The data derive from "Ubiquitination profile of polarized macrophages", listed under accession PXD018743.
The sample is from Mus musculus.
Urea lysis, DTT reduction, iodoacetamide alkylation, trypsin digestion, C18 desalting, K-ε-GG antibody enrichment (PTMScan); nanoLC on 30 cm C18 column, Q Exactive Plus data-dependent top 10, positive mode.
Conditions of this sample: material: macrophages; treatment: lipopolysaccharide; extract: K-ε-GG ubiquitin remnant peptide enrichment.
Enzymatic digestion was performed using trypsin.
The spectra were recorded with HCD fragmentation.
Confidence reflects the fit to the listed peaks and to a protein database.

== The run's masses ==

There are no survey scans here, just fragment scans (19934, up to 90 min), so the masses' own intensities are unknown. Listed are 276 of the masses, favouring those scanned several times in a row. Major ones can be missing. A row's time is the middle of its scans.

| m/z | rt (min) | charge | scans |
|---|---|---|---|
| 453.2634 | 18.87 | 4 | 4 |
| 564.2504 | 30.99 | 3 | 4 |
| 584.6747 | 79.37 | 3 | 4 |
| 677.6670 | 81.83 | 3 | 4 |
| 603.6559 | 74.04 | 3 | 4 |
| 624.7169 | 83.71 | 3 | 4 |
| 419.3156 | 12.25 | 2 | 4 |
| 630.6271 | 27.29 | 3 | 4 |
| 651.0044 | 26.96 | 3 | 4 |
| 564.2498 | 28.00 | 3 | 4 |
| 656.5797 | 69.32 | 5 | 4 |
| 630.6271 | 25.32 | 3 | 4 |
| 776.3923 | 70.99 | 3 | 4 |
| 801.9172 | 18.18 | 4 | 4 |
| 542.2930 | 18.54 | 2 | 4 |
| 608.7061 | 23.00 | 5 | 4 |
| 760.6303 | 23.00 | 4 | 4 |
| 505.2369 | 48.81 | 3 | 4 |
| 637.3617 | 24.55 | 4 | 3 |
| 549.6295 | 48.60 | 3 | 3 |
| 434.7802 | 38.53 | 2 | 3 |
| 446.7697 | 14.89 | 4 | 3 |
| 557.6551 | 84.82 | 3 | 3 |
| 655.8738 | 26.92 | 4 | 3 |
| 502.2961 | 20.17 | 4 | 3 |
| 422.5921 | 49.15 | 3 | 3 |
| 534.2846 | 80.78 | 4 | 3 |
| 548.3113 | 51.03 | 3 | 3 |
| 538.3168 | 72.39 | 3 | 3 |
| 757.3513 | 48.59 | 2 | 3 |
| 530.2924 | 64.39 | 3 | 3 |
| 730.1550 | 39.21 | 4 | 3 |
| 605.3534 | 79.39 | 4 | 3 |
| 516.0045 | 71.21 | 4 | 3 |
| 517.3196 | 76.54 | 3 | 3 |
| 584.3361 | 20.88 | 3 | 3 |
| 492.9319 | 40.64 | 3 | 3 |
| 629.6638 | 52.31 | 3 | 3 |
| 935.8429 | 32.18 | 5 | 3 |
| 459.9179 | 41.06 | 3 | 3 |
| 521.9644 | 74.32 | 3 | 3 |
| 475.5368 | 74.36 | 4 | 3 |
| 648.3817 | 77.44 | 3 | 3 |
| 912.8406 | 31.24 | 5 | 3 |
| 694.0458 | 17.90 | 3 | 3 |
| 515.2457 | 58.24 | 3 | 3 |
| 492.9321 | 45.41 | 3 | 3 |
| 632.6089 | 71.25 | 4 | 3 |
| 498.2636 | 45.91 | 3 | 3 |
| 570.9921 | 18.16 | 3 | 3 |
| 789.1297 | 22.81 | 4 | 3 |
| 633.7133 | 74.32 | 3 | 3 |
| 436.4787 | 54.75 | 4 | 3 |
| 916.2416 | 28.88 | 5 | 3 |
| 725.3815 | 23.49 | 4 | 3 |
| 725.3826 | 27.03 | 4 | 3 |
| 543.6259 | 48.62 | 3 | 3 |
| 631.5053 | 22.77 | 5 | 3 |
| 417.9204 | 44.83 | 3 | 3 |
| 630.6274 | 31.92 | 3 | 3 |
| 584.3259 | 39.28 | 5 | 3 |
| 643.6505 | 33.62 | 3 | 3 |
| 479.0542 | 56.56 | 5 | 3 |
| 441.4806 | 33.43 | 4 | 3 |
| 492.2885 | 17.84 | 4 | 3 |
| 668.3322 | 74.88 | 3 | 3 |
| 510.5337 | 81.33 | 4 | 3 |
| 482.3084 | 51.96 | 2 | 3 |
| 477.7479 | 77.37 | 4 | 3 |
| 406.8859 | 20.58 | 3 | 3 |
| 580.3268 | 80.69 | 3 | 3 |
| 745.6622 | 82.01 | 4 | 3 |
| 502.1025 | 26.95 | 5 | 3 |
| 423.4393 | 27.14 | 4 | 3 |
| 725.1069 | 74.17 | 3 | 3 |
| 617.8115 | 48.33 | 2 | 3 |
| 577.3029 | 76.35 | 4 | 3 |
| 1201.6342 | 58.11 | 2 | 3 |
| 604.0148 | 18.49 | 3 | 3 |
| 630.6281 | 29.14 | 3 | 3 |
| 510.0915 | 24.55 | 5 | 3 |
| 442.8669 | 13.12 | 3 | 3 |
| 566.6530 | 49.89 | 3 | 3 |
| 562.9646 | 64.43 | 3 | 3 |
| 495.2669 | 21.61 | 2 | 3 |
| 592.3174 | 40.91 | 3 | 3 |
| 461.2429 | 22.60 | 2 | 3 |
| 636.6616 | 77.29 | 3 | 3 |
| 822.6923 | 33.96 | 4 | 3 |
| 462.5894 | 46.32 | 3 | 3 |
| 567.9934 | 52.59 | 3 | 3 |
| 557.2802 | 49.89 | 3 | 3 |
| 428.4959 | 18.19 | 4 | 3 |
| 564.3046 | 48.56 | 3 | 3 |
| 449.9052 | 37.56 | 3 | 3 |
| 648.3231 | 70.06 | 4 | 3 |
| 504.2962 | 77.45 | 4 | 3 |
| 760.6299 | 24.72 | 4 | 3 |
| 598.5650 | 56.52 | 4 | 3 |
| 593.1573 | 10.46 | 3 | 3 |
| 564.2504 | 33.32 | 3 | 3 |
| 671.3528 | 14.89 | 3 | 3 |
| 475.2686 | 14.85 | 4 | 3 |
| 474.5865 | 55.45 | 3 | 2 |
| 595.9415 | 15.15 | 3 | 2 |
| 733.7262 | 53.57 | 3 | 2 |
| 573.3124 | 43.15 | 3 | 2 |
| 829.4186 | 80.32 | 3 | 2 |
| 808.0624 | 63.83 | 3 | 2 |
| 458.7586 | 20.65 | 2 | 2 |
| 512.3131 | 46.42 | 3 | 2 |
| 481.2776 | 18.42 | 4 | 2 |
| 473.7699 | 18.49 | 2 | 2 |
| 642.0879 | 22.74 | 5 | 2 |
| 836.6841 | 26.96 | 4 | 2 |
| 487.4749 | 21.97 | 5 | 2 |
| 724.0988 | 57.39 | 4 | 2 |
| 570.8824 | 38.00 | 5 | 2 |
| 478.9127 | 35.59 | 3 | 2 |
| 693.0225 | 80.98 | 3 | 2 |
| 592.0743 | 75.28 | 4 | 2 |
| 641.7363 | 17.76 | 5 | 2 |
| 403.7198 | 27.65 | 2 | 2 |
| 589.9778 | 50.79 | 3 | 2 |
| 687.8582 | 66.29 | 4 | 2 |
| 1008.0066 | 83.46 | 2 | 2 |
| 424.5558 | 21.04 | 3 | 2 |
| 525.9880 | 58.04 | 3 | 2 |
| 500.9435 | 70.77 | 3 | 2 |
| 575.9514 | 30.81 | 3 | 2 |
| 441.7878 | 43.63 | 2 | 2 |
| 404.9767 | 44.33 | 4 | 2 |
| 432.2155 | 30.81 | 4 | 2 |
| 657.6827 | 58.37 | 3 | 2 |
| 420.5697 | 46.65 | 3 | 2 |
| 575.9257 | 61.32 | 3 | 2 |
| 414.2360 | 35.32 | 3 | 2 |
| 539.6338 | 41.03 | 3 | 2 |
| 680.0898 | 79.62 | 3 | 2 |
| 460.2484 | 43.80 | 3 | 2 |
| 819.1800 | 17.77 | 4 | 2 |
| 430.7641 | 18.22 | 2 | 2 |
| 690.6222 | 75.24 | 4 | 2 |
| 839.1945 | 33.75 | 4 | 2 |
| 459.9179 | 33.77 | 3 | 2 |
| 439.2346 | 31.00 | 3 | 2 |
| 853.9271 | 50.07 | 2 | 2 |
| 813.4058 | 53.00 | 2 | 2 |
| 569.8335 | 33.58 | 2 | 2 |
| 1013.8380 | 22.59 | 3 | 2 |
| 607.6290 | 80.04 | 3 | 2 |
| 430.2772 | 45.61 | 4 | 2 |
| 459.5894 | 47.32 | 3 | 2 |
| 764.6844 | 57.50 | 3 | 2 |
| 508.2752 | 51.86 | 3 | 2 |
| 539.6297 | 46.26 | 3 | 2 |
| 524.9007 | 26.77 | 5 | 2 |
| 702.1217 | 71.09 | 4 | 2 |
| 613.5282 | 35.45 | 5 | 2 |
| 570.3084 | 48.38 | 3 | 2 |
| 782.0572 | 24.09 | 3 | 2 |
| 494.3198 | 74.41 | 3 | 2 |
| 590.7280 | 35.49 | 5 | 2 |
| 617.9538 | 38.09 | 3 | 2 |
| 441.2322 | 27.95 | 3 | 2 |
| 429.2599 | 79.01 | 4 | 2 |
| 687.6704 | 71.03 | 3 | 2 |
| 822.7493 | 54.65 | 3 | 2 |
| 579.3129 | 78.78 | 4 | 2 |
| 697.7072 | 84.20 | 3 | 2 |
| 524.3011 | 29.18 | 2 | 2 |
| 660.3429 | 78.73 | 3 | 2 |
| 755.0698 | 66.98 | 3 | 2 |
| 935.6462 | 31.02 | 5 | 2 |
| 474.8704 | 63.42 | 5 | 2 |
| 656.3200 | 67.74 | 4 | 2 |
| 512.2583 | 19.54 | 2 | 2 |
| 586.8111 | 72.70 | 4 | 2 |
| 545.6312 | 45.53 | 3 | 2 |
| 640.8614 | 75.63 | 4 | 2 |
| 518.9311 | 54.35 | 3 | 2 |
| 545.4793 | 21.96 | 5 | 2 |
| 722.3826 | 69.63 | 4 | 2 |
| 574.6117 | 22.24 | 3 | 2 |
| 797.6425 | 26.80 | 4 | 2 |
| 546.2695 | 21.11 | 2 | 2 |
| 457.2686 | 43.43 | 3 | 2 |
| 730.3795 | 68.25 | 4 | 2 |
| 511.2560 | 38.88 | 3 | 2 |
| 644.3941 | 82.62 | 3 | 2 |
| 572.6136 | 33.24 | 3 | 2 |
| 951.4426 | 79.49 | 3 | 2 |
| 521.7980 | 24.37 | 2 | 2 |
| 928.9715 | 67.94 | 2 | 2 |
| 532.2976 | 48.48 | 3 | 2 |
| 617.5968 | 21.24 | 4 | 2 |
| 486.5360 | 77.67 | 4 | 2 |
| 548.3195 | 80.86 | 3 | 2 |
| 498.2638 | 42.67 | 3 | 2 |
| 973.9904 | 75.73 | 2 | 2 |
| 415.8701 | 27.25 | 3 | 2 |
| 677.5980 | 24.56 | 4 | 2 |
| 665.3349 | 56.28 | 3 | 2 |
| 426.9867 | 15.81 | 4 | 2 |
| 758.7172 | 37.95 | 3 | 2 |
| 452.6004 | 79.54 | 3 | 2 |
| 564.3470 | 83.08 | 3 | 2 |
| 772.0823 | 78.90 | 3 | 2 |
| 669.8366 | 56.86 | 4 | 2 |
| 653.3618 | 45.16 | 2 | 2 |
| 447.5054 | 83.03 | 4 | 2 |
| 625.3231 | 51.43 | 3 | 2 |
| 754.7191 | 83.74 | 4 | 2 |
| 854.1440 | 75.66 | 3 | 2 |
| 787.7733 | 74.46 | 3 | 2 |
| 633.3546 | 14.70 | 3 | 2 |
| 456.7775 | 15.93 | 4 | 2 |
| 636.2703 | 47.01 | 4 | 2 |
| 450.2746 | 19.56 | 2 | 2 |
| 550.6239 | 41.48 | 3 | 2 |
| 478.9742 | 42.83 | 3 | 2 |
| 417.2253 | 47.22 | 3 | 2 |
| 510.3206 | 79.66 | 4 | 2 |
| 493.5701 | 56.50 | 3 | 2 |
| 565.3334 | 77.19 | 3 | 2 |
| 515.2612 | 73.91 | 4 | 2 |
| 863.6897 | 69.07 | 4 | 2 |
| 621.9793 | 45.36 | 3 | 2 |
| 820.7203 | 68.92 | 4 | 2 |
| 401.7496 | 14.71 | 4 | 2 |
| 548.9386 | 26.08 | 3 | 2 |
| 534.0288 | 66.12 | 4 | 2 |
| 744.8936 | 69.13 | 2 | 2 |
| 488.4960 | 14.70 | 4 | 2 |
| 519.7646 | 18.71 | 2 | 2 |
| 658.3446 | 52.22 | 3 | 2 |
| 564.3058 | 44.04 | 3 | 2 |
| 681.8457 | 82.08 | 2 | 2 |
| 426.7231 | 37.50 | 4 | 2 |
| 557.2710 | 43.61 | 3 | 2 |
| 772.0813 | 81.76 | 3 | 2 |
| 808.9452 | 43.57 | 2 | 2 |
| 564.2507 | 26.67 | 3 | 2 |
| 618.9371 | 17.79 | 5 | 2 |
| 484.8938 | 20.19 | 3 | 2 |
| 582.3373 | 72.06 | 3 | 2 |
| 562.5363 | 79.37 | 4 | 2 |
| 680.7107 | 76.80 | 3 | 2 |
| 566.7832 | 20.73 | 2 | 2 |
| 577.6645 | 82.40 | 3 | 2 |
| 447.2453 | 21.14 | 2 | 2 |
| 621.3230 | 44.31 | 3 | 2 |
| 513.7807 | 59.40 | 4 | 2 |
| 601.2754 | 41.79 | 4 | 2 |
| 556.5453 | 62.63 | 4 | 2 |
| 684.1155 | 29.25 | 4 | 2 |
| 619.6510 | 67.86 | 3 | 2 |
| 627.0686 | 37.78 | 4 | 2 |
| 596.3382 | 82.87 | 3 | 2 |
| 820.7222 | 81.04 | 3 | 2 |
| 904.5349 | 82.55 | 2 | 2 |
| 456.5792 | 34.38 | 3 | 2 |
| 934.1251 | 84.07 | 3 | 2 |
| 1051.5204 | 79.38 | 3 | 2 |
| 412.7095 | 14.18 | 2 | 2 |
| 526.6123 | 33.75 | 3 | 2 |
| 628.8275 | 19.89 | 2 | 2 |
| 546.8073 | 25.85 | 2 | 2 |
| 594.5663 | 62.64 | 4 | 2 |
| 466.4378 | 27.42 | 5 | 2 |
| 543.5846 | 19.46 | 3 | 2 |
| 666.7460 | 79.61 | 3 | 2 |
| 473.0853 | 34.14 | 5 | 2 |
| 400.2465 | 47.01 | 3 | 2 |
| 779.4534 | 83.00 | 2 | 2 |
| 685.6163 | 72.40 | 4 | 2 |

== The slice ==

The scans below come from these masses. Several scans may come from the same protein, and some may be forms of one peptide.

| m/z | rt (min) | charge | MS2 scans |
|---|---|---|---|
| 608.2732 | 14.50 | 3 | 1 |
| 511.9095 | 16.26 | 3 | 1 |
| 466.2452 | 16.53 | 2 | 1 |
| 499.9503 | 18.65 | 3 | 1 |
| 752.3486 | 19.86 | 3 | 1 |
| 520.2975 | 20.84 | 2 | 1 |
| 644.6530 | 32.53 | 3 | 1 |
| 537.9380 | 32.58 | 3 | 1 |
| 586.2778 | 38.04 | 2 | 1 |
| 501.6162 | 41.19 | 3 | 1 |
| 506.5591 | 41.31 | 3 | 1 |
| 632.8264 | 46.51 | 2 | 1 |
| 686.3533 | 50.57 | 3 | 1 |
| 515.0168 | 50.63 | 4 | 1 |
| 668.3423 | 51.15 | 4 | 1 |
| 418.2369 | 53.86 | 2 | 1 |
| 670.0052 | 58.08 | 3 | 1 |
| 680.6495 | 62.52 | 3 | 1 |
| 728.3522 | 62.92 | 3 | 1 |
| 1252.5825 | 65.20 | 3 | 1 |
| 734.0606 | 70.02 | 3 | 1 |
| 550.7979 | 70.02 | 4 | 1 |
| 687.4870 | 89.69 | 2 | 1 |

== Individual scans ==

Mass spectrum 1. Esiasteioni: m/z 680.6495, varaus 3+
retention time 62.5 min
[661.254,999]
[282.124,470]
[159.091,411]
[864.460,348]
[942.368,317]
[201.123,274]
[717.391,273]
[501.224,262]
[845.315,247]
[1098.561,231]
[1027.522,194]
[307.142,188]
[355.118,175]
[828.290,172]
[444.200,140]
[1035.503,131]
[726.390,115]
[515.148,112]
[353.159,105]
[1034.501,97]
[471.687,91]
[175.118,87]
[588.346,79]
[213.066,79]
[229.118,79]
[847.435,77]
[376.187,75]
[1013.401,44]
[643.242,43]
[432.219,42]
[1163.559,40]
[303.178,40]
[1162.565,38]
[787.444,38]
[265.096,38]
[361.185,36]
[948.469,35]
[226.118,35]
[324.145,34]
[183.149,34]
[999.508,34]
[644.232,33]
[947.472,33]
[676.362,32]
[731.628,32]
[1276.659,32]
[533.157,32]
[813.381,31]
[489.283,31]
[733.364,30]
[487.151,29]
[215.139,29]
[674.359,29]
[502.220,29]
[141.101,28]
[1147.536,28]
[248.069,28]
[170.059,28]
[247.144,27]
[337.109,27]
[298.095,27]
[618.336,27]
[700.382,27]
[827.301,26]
Best candidate: unidentified

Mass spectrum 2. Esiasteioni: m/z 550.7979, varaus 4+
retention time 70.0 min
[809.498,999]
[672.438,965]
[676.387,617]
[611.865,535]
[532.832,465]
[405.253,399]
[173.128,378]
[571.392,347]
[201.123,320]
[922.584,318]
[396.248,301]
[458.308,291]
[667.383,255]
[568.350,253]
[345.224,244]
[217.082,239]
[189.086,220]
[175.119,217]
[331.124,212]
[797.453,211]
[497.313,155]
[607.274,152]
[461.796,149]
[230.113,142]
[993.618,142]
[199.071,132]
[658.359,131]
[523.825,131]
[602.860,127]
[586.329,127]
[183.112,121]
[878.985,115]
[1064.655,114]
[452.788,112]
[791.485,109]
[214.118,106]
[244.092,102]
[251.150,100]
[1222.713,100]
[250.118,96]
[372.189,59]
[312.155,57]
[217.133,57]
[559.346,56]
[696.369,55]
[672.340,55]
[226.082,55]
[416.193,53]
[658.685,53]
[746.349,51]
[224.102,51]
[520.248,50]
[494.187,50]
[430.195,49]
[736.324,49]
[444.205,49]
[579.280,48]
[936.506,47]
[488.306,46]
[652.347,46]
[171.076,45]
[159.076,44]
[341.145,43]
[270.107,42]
Best candidate: LSENYK(gg)ESAAALHTLLGLR
Est. probability: 99%
Interpreted peaks: internal SA (159.076) | a2 (173.128) | y1 (175.119) | b2-H2O (183.112) | internal SE-CO (189.086) | internal SE-H2O (199.071) | b2 (201.123) | internal AAA (214.118) | internal SE (217.082) | internal EN-H2O (226.082) | internal SAA (230.113) | internal EN (244.092) | internal LH (251.150) | b3-H2O (312.155) | internal SEN (331.124) | y3 (345.224) | internal K(gg)E (372.189) | y7-H2O++ (396.248) | y7++ (405.253) | b4 (444.205) | y8-H2O++ (452.788) | y4 (458.308) | y8++ (461.796) | y9-H2O++ (488.306) | internal SENY (494.187) | y9++ (497.313) | internal NYK(gg) (520.248) | y10-H2O++ (523.825) | y10++ (532.832) | y11-H2O++ (559.346) | y11++ (568.350) | y5 (571.392) | a5 (579.280) | y15+++ (586.329) | y12-H2O++ (602.860) | b5 (607.274) | y12++ (611.865) | y13-H2O++ (667.383) | y6 (672.438) | y13++ (676.387) | y18+++ (696.369) | y7-H2O (791.485) | y14++ (797.453) | y7 (809.498) | y15++ (878.985) | y8 (922.584) | y9 (993.618) | y10 (1064.655)

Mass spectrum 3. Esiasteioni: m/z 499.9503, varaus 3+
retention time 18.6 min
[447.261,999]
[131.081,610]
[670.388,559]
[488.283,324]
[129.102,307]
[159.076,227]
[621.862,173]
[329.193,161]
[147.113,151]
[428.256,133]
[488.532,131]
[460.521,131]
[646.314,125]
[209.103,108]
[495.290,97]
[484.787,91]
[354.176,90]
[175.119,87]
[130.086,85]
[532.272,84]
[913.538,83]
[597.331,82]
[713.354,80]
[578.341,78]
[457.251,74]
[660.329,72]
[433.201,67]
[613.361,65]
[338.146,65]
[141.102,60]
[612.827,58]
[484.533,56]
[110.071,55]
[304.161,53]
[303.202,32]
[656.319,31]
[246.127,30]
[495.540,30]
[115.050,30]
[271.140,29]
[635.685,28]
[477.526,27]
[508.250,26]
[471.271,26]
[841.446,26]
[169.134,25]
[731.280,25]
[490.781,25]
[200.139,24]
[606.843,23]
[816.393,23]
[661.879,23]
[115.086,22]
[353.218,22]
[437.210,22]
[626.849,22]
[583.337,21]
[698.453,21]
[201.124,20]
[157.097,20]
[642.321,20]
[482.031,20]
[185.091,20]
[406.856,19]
Best candidate: SAPSK(gg)SQAKPVGVK
Est. probability: 99%
Interpreted peaks: y1-H2O (129.102) | y1-NH3 (130.086) | a2 (131.081) | y1 (147.113) | b2 (159.076) | y3 (303.202) | internal PVGV (353.218) | y12+++ (447.261) | y10++ (578.341) | y11++ (621.862) | internal PSK(gg)SQ (642.321) | y12-NH3++ (661.879) | y12++ (670.388) | y7 (698.453) | internal PSK(gg)SQA (713.354) | y9 (913.538)

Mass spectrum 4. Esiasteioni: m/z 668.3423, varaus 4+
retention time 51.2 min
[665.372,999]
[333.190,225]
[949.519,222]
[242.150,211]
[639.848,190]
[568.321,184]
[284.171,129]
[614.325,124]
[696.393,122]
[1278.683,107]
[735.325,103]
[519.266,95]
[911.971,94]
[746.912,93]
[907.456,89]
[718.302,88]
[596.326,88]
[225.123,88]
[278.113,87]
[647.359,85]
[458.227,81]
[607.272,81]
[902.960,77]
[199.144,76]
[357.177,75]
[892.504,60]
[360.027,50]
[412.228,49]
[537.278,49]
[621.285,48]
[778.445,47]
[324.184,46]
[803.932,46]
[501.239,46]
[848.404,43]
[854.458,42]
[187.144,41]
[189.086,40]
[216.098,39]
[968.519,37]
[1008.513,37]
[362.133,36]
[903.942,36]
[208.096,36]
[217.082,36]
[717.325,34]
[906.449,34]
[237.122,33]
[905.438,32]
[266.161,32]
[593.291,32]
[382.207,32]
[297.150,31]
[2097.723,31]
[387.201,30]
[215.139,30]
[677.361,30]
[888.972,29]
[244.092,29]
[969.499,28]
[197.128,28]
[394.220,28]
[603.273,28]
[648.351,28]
Best candidate: LQDTYNLDTNTISK(gg)GNLPGVQHK
Est. probability: 99%
Interpreted peaks: internal TI-CO (187.144) | internal DT-CO (189.086) | internal TI-H2O (197.128) | internal TI (215.139) | internal TN (216.098) | internal DT (217.082) | b2-NH3 (225.123) | b2 (242.150) | internal QD (244.092) | y2-H2O (266.161) | internal YN (278.113) | y2 (284.171) | y6++ (333.190) | b3 (357.177) | internal GNLP (382.207) | y3-H2O (394.220) | y3 (412.228) | b4 (458.227) | internal SK(gg)GN (501.239) | internal PGVQH (519.266) | y5 (568.321) | a5 (593.291) | y10++ (596.326) | b5-H2O (603.273) | b5 (621.285) | y11++ (639.848) | y6-NH3 (648.351) | y6 (665.372) | y12++ (696.393) | b6-H2O (717.325) | b6-NH3 (718.302) | b6 (735.325) | y13++ (746.912) | y7 (778.445) | y14++ (803.932) | b7 (848.404) | y15++ (854.458) | y8 (892.504) | y16-H2O++ (902.960) | y16++ (911.971) | y9 (949.519) | y17++ (968.519) | y11 (1278.683)

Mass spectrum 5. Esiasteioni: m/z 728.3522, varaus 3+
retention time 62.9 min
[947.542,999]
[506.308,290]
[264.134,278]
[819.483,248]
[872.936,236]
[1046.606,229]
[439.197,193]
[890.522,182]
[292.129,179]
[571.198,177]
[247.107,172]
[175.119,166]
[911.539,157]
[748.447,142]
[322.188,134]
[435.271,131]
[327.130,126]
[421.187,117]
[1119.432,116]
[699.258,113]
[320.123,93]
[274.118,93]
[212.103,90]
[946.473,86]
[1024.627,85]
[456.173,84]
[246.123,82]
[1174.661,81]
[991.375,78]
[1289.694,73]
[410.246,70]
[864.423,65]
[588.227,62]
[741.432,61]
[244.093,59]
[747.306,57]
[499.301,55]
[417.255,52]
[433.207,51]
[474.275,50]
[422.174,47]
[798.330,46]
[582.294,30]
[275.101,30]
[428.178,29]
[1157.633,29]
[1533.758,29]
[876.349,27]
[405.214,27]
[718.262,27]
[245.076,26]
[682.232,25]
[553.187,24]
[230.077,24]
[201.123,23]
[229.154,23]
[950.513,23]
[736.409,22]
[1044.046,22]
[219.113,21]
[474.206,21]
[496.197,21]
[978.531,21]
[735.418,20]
Best candidate: QYFPNDEDQVGAAK(gg)ALFR
Est. probability: 99%
Interpreted peaks: y1 (175.119) | internal PN (212.103) | internal ND (230.077) | internal DQ (244.093) | internal DE (245.076) | a2 (264.134) | b2-H2O (274.118) | b2-NH3 (275.101) | b2 (292.129) | y2 (322.188) | internal PND (327.130) | y6++ (410.246) | b3-H2O (421.187) | b3-NH3 (422.174) | y3 (435.271) | b3 (439.197) | internal PNDE (456.173) | y8++ (474.275) | y4 (506.308) | internal PNDED (571.198) | y15+++ (582.294) | internal PNDEDQ (699.258) | b6-H2O (747.306) | y5 (748.447) | y6 (819.483) | y15-NH3++ (864.423) | y15++ (872.936) | b7-H2O (876.349) | y7 (890.522) | y16++ (946.473) | y8 (947.542) | b8-H2O (991.375) | y9 (1046.606) | b9-H2O (1119.432) | y10-NH3 (1157.633) | y10 (1174.661) | y11 (1289.694) | y13 (1533.758)

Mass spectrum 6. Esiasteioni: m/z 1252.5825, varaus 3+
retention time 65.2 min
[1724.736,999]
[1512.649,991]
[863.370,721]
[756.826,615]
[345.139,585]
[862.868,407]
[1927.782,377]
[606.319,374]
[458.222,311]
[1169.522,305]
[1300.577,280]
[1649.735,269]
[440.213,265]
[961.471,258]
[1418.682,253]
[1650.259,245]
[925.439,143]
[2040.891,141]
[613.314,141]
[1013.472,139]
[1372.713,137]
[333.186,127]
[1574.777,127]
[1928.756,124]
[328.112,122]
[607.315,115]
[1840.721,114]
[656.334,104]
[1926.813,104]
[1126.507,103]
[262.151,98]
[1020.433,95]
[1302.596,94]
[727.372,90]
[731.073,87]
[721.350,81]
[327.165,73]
Best candidate: QSELPTQSK(gg)ASFPSILSDPDPDSSNSGFDSSVASR as its M+1 isotope
Est. probability: 90%
Interpreted peaks: y2 (262.151) | internal PTQ (327.165) | b3-NH3 (328.112) | y3 (333.186) | b3 (345.139) | b4-H2O (440.213) | b4 (458.222) | y6 (606.319) | internal PSILSD (613.314) | b6 (656.334) | y7 (721.350) | internal PTQSK(gg)A (727.372) | y15++ (756.826) | y17++ (862.868) | y17++ isotope (863.370) | y9 (925.439) | y20++ (1020.433) | y11 (1126.507) | y13 (1300.577) | b12 (1418.682) | y15 (1512.649) | y17 (1724.736) | y19 (1926.813)

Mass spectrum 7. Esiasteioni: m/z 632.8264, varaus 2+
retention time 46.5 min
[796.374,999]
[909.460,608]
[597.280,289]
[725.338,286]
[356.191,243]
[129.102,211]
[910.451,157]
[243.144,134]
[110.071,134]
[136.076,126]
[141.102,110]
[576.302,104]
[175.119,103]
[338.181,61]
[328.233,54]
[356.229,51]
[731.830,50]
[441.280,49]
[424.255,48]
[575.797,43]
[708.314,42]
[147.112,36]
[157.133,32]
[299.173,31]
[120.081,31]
Best candidate: (ac)-AK(gg)IAQGAMYR
Est. probability: 99%
Interpreted peaks: imm Y (136.076) | y1 (175.119) | internal K(gg)I-CO (328.233) | y2 (338.181) | b2 (356.191) | internal K(gg)I (356.229) | a3 (441.280) | y9++ (576.302) | y5 (597.280) | y6-NH3 (708.314) | y6 (725.338) | y7 (796.374) | y8 (909.460)

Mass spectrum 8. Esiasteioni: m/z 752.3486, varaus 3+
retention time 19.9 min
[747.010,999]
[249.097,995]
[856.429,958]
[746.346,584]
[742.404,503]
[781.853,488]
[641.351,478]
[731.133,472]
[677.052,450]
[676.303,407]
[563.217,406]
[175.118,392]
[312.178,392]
Best candidate: QHGEQLGGGGSGGGGYNTSK(gg)HR
Est. probability: 90%
Interpreted peaks: y1 (175.118) | b2-NH3 (249.097) | y2 (312.178) | b5-NH3 (563.217) | y4 (641.351) | b6-NH3 (676.303) | y5 (742.404) | prec-H2O+++ (746.346) | y16++ (781.853) | y6 (856.429)

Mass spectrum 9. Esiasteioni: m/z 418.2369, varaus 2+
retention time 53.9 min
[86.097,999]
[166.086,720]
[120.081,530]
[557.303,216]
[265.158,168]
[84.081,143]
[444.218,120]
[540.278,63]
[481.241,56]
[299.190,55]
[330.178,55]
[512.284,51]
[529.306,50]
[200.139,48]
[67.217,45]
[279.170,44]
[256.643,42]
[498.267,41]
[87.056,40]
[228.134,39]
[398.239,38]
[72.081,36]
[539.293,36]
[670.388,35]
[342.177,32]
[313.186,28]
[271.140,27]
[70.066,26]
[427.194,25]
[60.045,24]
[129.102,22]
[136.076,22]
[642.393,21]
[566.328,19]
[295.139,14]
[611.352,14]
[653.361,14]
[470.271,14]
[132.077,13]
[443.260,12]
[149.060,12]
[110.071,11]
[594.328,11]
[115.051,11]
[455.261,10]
Best candidate: unidentified

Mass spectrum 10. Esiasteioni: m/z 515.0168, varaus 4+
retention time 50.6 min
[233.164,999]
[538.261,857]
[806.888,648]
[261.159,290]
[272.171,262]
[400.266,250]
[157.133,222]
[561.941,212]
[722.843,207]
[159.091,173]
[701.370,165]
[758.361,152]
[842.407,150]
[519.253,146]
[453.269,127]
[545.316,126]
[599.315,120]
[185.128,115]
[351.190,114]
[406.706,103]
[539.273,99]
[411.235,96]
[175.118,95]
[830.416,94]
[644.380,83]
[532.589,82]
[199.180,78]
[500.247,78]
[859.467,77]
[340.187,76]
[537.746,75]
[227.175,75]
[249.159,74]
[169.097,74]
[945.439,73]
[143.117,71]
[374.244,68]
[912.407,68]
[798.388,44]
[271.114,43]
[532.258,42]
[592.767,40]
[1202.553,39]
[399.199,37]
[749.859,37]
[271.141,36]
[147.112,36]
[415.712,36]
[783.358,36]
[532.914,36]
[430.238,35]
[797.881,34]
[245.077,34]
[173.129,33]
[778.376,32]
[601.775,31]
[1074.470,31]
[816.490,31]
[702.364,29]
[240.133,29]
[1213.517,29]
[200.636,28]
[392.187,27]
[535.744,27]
Best candidate: FILAPAK(gg)QEDEWDKPR
Est. probability: 99%
Interpreted peaks: internal LA-CO (157.133) | imm W (159.091) | internal AP (169.097) | y1 (175.118) | internal LA (185.128) | internal IL-CO (199.180) | y3++ (200.636) | internal IL (227.175) | a2 (233.164) | internal APA (240.133) | internal ED (245.077) | b2 (261.159) | y2 (272.171) | y5++ (351.190) | b3 (374.244) | y3 (400.266) | y6-H2O++ (406.706) | internal PAK(gg) (411.235) | y6++ (415.712) | internal K(gg)QE (500.247) | y8++ (537.746) | y12+++ (538.261) | y13+++ (561.941) | y9-H2O++ (592.767) | y9++ (601.775) | y5 (701.370) | y10++ (722.843) | y11++ (758.361) | internal PAK(gg)QED (783.358) | y12-H2O++ (797.881) | y12-H2O++ isotope (798.388) | y12++ (806.888) | y6 (830.416) | y13++ (842.407) | y7 (945.439)

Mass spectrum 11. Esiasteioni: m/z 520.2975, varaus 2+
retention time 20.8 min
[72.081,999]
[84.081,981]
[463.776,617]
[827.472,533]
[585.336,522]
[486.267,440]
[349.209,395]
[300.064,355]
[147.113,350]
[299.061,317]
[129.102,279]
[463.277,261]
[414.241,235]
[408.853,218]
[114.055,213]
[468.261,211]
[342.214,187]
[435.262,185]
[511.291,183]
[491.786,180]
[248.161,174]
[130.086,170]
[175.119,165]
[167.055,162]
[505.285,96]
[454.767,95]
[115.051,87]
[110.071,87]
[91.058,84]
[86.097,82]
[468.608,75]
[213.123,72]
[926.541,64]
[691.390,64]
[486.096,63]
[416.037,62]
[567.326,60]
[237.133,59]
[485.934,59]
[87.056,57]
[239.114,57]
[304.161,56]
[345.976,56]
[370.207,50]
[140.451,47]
Best candidate: (ac)-AVK(gg)VHTTK
Est. probability: 99%
Interpreted peaks: imm V (72.081) | imm K-NH3 (84.081) | imm H (110.071) | b1 (114.055) | y1-H2O (129.102) | y1-NH3 (130.086) | y1 (147.113) | b2 (213.123) | internal VH (237.133) | internal HT (239.114) | y2 (248.161) | internal VK(gg) (342.214) | y3 (349.209) | y6++ (414.241) | y7-H2O++ (454.767) | y7++ (463.776) | y4-H2O (468.261) | y4 (486.267) | prec-H2O++ (511.291) | y5-H2O (567.326) | y5 (585.336) | b5 (691.390) | y6 (827.472) | y7 (926.541)

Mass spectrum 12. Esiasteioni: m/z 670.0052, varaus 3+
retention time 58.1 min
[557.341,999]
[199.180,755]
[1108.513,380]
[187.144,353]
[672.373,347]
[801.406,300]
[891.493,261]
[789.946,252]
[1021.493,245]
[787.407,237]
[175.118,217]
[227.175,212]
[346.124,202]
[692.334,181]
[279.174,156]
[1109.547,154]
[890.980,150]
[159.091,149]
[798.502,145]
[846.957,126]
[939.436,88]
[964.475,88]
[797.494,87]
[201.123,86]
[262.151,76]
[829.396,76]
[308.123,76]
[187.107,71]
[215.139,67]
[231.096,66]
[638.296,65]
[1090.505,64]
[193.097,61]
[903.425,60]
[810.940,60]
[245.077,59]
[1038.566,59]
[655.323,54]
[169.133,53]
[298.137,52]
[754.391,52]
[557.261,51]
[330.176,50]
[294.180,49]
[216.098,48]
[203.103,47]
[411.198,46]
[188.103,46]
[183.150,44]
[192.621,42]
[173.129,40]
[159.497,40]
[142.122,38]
Best candidate: ISK(gg)SAWLSGYEDPVVSR
Est. probability: 90%
Interpreted peaks: imm W (159.091) | a2 (173.129) | y1 (175.118) | internal VS (187.107) | b2 (201.123) | internal ED (245.077) | y2 (262.151) | y5++ (279.174) | internal SGY (308.123) | internal SK(gg) (330.176) | y5 (557.341) | y6 (672.373) | b6 (787.407) | y7 (801.406) | y8 (964.475) | y9 (1021.493) | y10-H2O (1090.505) | y10 (1108.513)

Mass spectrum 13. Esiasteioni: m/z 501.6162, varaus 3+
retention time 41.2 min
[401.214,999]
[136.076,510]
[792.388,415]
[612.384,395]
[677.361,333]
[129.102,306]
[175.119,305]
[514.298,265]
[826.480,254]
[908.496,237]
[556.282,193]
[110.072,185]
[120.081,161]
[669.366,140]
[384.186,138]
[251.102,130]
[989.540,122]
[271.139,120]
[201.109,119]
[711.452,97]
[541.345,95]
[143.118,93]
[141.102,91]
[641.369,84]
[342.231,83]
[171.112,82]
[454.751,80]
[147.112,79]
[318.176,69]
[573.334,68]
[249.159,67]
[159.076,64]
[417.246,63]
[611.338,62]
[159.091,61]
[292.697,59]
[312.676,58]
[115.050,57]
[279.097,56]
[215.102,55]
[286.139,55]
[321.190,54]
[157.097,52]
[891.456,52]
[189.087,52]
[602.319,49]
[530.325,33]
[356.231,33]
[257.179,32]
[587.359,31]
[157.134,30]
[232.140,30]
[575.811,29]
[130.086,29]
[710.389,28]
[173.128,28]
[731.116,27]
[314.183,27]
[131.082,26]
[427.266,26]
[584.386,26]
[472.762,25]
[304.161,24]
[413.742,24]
Best candidate: KK(gg)GIAVDYLPER
Est. probability: 90%
Next best: K(gg)KGIAVDYLPER (5%)
The peaks do not settle the modification site.
Interpreted peaks for the leading candidate: imm Y (136.076) | internal GI-CO (143.118) | internal GI (171.112) | y1 (175.119) | y3++ (201.109) | internal VD (215.102) | internal DY-CO (251.102) | internal DY (279.097) | internal AVD (286.139) | y2 (304.161) | b6++ (356.231) | y3-NH3 (384.186) | y3 (401.214) | b7++ (413.742) | y4 (514.298) | b4 (541.345) | a5 (584.386) | b5 (612.384) | y5 (677.361) | b6 (711.452) | y6 (792.388) | b7 (826.480) | y7 (891.456) | b8 (989.540)

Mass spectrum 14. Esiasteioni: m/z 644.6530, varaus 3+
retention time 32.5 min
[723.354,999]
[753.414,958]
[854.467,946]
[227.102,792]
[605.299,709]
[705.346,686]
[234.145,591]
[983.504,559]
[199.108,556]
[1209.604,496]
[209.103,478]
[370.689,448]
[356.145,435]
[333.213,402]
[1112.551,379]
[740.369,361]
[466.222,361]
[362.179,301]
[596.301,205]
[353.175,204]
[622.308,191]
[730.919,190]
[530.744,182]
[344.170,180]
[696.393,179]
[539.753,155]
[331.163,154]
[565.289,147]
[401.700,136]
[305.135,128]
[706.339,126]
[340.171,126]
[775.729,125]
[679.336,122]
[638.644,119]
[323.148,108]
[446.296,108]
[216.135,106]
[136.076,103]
Best candidate: HANK(gg)GTPEETGSYLVSK
Est. probability: 99%
Interpreted peaks: imm Y (136.076) | internal TP (199.108) | b2 (209.103) | y2-H2O (216.135) | internal PE (227.102) | y2 (234.145) | b3-H2O (305.135) | b3 (323.148) | y3 (333.213) | b6-H2O++ (353.175) | internal PEE (356.145) | b6++ (362.179) | b7-H2O++ (401.700) | y4 (446.296) | b8-H2O++ (466.222) | b9-H2O++ (530.744) | b9++ (539.753) | b4 (565.289) | y11-H2O++ (596.301) | y11++ (605.299) | b5 (622.308) | prec-H2O+++ (638.644) | y6 (696.393) | b6-H2O (705.346) | b6-NH3 (706.339) | b6 (723.354) | y7 (753.414) | y8 (854.467) | y9 (983.504) | y10 (1112.551) | y11 (1209.604)

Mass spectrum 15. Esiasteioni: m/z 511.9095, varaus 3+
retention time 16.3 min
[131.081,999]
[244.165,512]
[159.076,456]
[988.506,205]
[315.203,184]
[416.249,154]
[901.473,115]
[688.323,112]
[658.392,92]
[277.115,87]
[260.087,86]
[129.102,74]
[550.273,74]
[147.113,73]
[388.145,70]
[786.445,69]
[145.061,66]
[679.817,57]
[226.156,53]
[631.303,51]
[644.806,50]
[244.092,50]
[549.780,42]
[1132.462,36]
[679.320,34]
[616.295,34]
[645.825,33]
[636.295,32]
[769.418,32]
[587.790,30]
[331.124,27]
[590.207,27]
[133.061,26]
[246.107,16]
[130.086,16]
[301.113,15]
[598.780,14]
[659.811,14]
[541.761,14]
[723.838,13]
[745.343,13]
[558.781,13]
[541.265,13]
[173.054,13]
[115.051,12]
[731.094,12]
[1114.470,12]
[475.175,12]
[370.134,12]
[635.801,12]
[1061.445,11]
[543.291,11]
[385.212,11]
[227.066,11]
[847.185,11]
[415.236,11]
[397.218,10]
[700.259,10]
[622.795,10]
Best candidate: SASGDQSDQK(gg)TAPK
Est. probability: 99%
Interpreted peaks: y1-H2O (129.102) | y1-NH3 (130.086) | a2 (131.081) | internal SG (145.061) | y1 (147.113) | b2 (159.076) | internal GD (173.054) | y2-H2O (226.156) | internal DQ (244.092) | y2 (244.165) | b3 (246.107) | internal SGD (260.087) | internal GDQ (301.113) | y3 (315.203) | internal DQS (331.124) | y6-NH3++ (385.212) | internal SGDQ (388.145) | y4 (416.249) | internal QK(gg)TA (543.291) | y9-H2O++ (549.780) | y9-NH3++ (550.273) | y9++ (558.781) | y10++ (616.295) | y11-H2O++ (635.801) | y11-NH3++ (636.295) | y11++ (644.806) | y5 (658.392) | y12-H2O++ (679.320) | y12-NH3++ (679.817) | y12++ (688.323) | y13++ (723.838) | y6-NH3 (769.418) | y6 (786.445) | y7 (901.473) | y8 (988.506)

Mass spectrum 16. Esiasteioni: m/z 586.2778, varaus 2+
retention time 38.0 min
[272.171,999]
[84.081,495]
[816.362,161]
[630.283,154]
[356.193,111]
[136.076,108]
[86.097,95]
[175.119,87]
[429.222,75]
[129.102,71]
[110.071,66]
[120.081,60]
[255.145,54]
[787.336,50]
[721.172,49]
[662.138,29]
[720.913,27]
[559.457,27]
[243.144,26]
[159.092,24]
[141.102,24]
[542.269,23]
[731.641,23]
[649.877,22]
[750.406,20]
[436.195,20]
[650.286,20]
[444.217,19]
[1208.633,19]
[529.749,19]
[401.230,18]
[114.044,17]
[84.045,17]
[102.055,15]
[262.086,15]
Best candidate: (ac)-AK(gg)WGEGDPR
Est. probability: 99%
Interpreted peaks: imm E-H2O (84.045) | imm E (102.055) | imm W (159.092) | y1 (175.119) | y2-NH3 (255.145) | y2 (272.171) | b2 (356.193) | internal K(gg)W-CO (401.230) | internal K(gg)W (429.222) | y4 (444.217) | y8++ (529.749) | b3 (542.269) | y6 (630.283) | y7 (816.362)

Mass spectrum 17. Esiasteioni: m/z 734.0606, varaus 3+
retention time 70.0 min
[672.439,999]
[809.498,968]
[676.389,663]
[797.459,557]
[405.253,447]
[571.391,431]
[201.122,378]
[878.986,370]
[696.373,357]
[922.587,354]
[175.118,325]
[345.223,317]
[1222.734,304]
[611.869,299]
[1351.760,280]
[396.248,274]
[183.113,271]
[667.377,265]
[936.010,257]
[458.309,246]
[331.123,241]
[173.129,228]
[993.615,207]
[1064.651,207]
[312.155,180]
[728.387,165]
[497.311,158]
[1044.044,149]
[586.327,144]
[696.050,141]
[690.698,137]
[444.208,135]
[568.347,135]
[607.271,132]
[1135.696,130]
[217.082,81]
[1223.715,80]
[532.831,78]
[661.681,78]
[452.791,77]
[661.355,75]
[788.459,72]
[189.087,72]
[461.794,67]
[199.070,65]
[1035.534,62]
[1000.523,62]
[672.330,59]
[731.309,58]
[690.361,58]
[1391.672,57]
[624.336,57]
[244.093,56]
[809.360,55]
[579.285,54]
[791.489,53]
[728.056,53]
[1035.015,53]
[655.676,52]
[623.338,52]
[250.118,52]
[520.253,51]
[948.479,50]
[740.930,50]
Same neutral mass as scan 2, in a different charge state and at about the same time. Shared peaks include scan 2's y9++, y10, y10++, y11++, y12++, y13++, y14++ and y15++.
Best candidate: LSENYK(gg)ESAAALHTLLGLR
Est. probability: 99%
Interpreted peaks: a2 (173.129) | y1 (175.118) | b2-H2O (183.113) | internal SE-CO (189.087) | internal SE-H2O (199.070) | b2 (201.122) | internal SE (217.082) | internal EN (244.093) | b3-H2O (312.155) | internal SEN (331.123) | y3 (345.223) | y7-H2O++ (396.248) | y7++ (405.253) | b4 (444.208) | y8-H2O++ (452.791) | y4 (458.309) | y8++ (461.794) | y9++ (497.311) | internal NYK(gg) (520.253) | y10++ (532.831) | y11++ (568.347) | y5 (571.391) | b5 (607.271) | y12++ (611.869) | y13-H2O++ (667.377) | y6 (672.439) | y13++ (676.389) | prec-H2O+++ (728.056) | prec-NH3+++ (728.387) | y14-H2O++ (788.459) | y7-H2O (791.489) | y14++ (797.459) | y7 (809.498) | y15++ (878.986) | y8 (922.587) | y16++ (936.010) | b17-NH3++ (948.479) | y9 (993.615) | y17++ (1000.523) | y18-NH3++ (1035.534) | y18++ (1044.044) | y10 (1064.651) | y11 (1135.696) | y12 (1222.734) | y13 (1351.760) | b12 (1391.672)

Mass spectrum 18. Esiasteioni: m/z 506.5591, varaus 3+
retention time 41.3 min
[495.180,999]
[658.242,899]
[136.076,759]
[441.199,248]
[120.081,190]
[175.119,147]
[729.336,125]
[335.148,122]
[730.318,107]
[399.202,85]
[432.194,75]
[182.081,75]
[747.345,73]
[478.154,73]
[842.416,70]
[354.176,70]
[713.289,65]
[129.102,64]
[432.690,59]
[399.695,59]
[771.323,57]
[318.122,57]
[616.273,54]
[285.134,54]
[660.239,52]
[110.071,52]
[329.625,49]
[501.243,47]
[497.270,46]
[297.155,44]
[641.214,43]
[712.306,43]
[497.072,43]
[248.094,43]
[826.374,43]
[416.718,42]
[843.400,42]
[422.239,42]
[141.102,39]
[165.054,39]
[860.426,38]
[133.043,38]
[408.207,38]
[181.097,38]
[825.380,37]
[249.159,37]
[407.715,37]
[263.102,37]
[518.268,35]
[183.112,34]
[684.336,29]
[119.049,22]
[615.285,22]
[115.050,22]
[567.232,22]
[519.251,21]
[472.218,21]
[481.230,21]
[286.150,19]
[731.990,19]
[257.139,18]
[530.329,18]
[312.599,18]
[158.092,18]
Best candidate: QK(gg)FDNLYC(cam)C(cam)R
Est. probability: 99%
Interpreted peaks: imm F (120.081) | imm C(cam) (133.043) | imm Y (136.076) | y1-NH3 (158.092) | y1 (175.119) | y3++ (248.094) | internal FD (263.102) | y2-NH3 (318.122) | y4++ (329.625) | y2 (335.148) | b2-NH3 (354.176) | y3-NH3 (478.154) | y3 (495.180) | b3-NH3 (501.243) | b3 (518.268) | b4-H2O (615.285) | b4-NH3 (616.273) | y4-NH3 (641.214) | y4 (658.242) | b5-H2O (729.336) | b5-NH3 (730.318) | b5 (747.345) | y5 (771.323) | b6-H2O (842.416) | b6-NH3 (843.400) | b6 (860.426)

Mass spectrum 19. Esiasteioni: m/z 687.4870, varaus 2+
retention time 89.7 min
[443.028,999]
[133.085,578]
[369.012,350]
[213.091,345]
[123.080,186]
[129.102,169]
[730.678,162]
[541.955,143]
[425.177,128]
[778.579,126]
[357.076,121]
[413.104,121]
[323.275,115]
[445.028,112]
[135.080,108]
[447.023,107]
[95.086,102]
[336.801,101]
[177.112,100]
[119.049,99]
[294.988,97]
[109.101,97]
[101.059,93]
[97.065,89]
Best candidate: no peptide assigned

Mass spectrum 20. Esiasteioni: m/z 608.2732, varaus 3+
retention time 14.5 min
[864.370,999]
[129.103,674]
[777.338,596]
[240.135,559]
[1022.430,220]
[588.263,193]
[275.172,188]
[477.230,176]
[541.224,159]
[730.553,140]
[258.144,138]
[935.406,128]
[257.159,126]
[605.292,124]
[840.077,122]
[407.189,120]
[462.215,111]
Best candidate: EKDAN(deam)K(gg)SASGDQSDQK
Est. probability: 90%
Interpreted peaks: y1-H2O (129.103) | b2-H2O (240.135) | y2-H2O (257.159) | b2 (258.144) | y2 (275.172) | y4 (477.230) | b5-H2O (541.224) | y5-NH3 (588.263) | y5 (605.292) | y7 (777.338) | y8 (864.370) | y9 (935.406) | y10 (1022.430)

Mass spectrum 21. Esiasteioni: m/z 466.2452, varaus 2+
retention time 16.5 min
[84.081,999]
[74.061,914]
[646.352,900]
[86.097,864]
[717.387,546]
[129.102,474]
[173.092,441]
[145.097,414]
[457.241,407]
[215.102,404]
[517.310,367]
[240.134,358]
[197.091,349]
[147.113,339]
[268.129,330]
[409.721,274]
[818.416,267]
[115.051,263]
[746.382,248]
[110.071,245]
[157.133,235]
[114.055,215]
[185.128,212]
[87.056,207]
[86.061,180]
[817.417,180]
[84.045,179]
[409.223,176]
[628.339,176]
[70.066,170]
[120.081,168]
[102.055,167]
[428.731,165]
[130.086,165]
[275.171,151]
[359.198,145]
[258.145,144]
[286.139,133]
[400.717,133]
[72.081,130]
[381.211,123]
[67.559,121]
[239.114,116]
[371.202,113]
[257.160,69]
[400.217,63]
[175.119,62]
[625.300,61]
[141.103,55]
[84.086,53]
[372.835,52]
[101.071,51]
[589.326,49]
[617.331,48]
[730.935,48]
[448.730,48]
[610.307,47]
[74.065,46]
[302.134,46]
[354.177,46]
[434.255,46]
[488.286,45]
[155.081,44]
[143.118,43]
Best candidate: not identified

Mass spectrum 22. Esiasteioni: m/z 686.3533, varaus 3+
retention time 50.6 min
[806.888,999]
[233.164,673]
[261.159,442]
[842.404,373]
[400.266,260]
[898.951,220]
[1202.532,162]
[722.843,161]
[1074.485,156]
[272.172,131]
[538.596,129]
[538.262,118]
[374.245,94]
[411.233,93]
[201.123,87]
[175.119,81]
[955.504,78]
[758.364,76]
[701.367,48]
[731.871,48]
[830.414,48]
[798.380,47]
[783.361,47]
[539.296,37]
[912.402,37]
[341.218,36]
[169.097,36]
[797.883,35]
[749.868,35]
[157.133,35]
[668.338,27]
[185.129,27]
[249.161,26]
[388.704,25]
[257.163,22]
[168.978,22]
The same neutral mass as scan 10, at another charge and at about the same time. Shared peaks include scan 10's y2, y3, y5, y6, y10++, y11++, y12++ and y13++.
Best candidate: FILAPAK(gg)QEDEWDKPR
Est. probability: 99%
Interpreted peaks: internal LA-CO (157.133) | internal AP (169.097) | y1 (175.119) | internal LA (185.129) | a2 (233.164) | b2 (261.159) | y2 (272.172) | b3 (374.245) | y3 (400.266) | internal PAK(gg) (411.233) | internal PAK(gg)Q (539.296) | internal PAK(gg)QE (668.338) | y5 (701.367) | y10++ (722.843) | y11++ (758.364) | internal PAK(gg)QED (783.361) | y12-H2O++ (797.883) | y12-NH3++ (798.380) | y12++ (806.888) | y6 (830.414) | y13++ (842.404) | y14++ (898.951) | y8 (1074.485) | y9 (1202.532)

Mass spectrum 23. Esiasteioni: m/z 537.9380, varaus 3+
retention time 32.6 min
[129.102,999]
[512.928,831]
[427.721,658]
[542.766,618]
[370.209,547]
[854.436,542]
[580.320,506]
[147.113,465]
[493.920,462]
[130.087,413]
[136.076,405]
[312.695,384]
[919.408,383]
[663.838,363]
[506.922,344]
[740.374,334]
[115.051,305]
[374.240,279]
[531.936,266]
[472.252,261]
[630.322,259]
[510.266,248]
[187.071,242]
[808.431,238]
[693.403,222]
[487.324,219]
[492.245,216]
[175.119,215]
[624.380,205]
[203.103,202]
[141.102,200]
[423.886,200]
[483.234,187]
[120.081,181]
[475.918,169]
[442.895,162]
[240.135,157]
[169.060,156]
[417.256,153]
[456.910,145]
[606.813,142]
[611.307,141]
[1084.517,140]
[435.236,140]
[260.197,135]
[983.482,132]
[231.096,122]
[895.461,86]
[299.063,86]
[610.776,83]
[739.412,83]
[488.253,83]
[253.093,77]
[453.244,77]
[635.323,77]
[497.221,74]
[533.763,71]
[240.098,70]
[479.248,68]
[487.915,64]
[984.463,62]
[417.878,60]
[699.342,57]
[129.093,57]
Best candidate: RDSLTGSSDLYK(gg)R
Est. probability: 90%
Interpreted peaks: imm Y (136.076) | y1 (175.119) | y2 (417.256) | b4 (472.252) | y7-NH3++ (483.234) | prec-H2O+++ (531.936) | y3 (580.320) | b6 (630.322) | y4 (693.403) | b7-H2O (699.342) | y5 (808.431) | y6 (895.461) | b9 (919.408)

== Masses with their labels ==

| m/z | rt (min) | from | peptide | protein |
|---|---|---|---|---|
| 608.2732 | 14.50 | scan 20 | EKDAN(deam)K(gg)SASGDQSDQK | P4ha1 |
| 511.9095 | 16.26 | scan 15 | SASGDQSDQK(gg)TAPK | P4ha1 |
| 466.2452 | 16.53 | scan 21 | unknown | - |
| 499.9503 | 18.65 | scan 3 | SAPSK(gg)SQAKPVGVK | Ahsa1 |
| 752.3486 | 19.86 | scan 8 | QHGEQLGGGGSGGGGYNTSK(gg)HR | Pum1 |
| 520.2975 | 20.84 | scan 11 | (ac)-AVK(gg)VHTTK | Slc25a12 |
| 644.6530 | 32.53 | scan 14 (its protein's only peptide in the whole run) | HANK(gg)GTPEETGSYLVSK | Malt1 (rests on one peptide) |
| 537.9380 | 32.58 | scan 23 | RDSLTGSSDLYK(gg)R | Pum1 |
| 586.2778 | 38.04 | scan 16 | (ac)-AK(gg)WGEGDPR | Ahsa1 |
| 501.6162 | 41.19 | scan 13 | KK(gg)GIAVDYLPER (site uncertain) | P4ha1 |
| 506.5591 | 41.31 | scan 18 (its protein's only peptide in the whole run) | QK(gg)FDNLYC(cam)C(cam)R | Ahcyl2 (or a close relative) (rests on one peptide) |
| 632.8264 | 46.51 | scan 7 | (ac)-AK(gg)IAQGAMYR | Anxa6 |
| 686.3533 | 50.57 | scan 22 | FILAPAK(gg)QEDEWDKPR | P4ha1 |
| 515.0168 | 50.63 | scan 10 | FILAPAK(gg)QEDEWDKPR | P4ha1 |
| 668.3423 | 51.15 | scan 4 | LQDTYNLDTNTISK(gg)GNLPGVQHK | P4ha1 |
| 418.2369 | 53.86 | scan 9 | unknown | - |
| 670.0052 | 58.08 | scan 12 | ISK(gg)SAWLSGYEDPVVSR | P4ha1 |
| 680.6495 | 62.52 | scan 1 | unknown | - |
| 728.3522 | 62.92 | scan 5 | QYFPNDEDQVGAAK(gg)ALFR | P4ha1 |
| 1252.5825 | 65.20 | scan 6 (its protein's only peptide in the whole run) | QSELPTQSK(gg)ASFPSILSDPDPDSSNSGFDSSVASR as its M+1 isotope | Cnot11 (rests on one peptide) |
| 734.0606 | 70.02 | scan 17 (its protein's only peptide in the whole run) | LSENYK(gg)ESAAALHTLLGLR | Nrros (rests on one peptide) |
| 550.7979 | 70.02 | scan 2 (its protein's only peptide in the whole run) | LSENYK(gg)ESAAALHTLLGLR | Nrros (rests on one peptide) |
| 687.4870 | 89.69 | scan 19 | unknown | - |

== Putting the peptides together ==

- Scans 3 and 16: 2 peptides of Activator of 90 kDa heat shock protein ATPase homolog 1 (Ahsa1, Q8BK64). These scans cover residues 2-10 and 190-203 of its 338 residues.
- Scans 4, 5, 10, 12, 13, 15, 20 and 22: 7 peptides of Prolyl 4-hydroxylase subunit alpha-1 (P4ha1, Q60715). These scans cover residues 119-159, 255-286, 321-336 and 380-396 of its 534 residues.
- Scans 8 and 23: 2 peptides of Pumilio homolog 1 (Pum1, Q80U78). These scans cover residues 88-109 and 708-720 of its 1189 residues.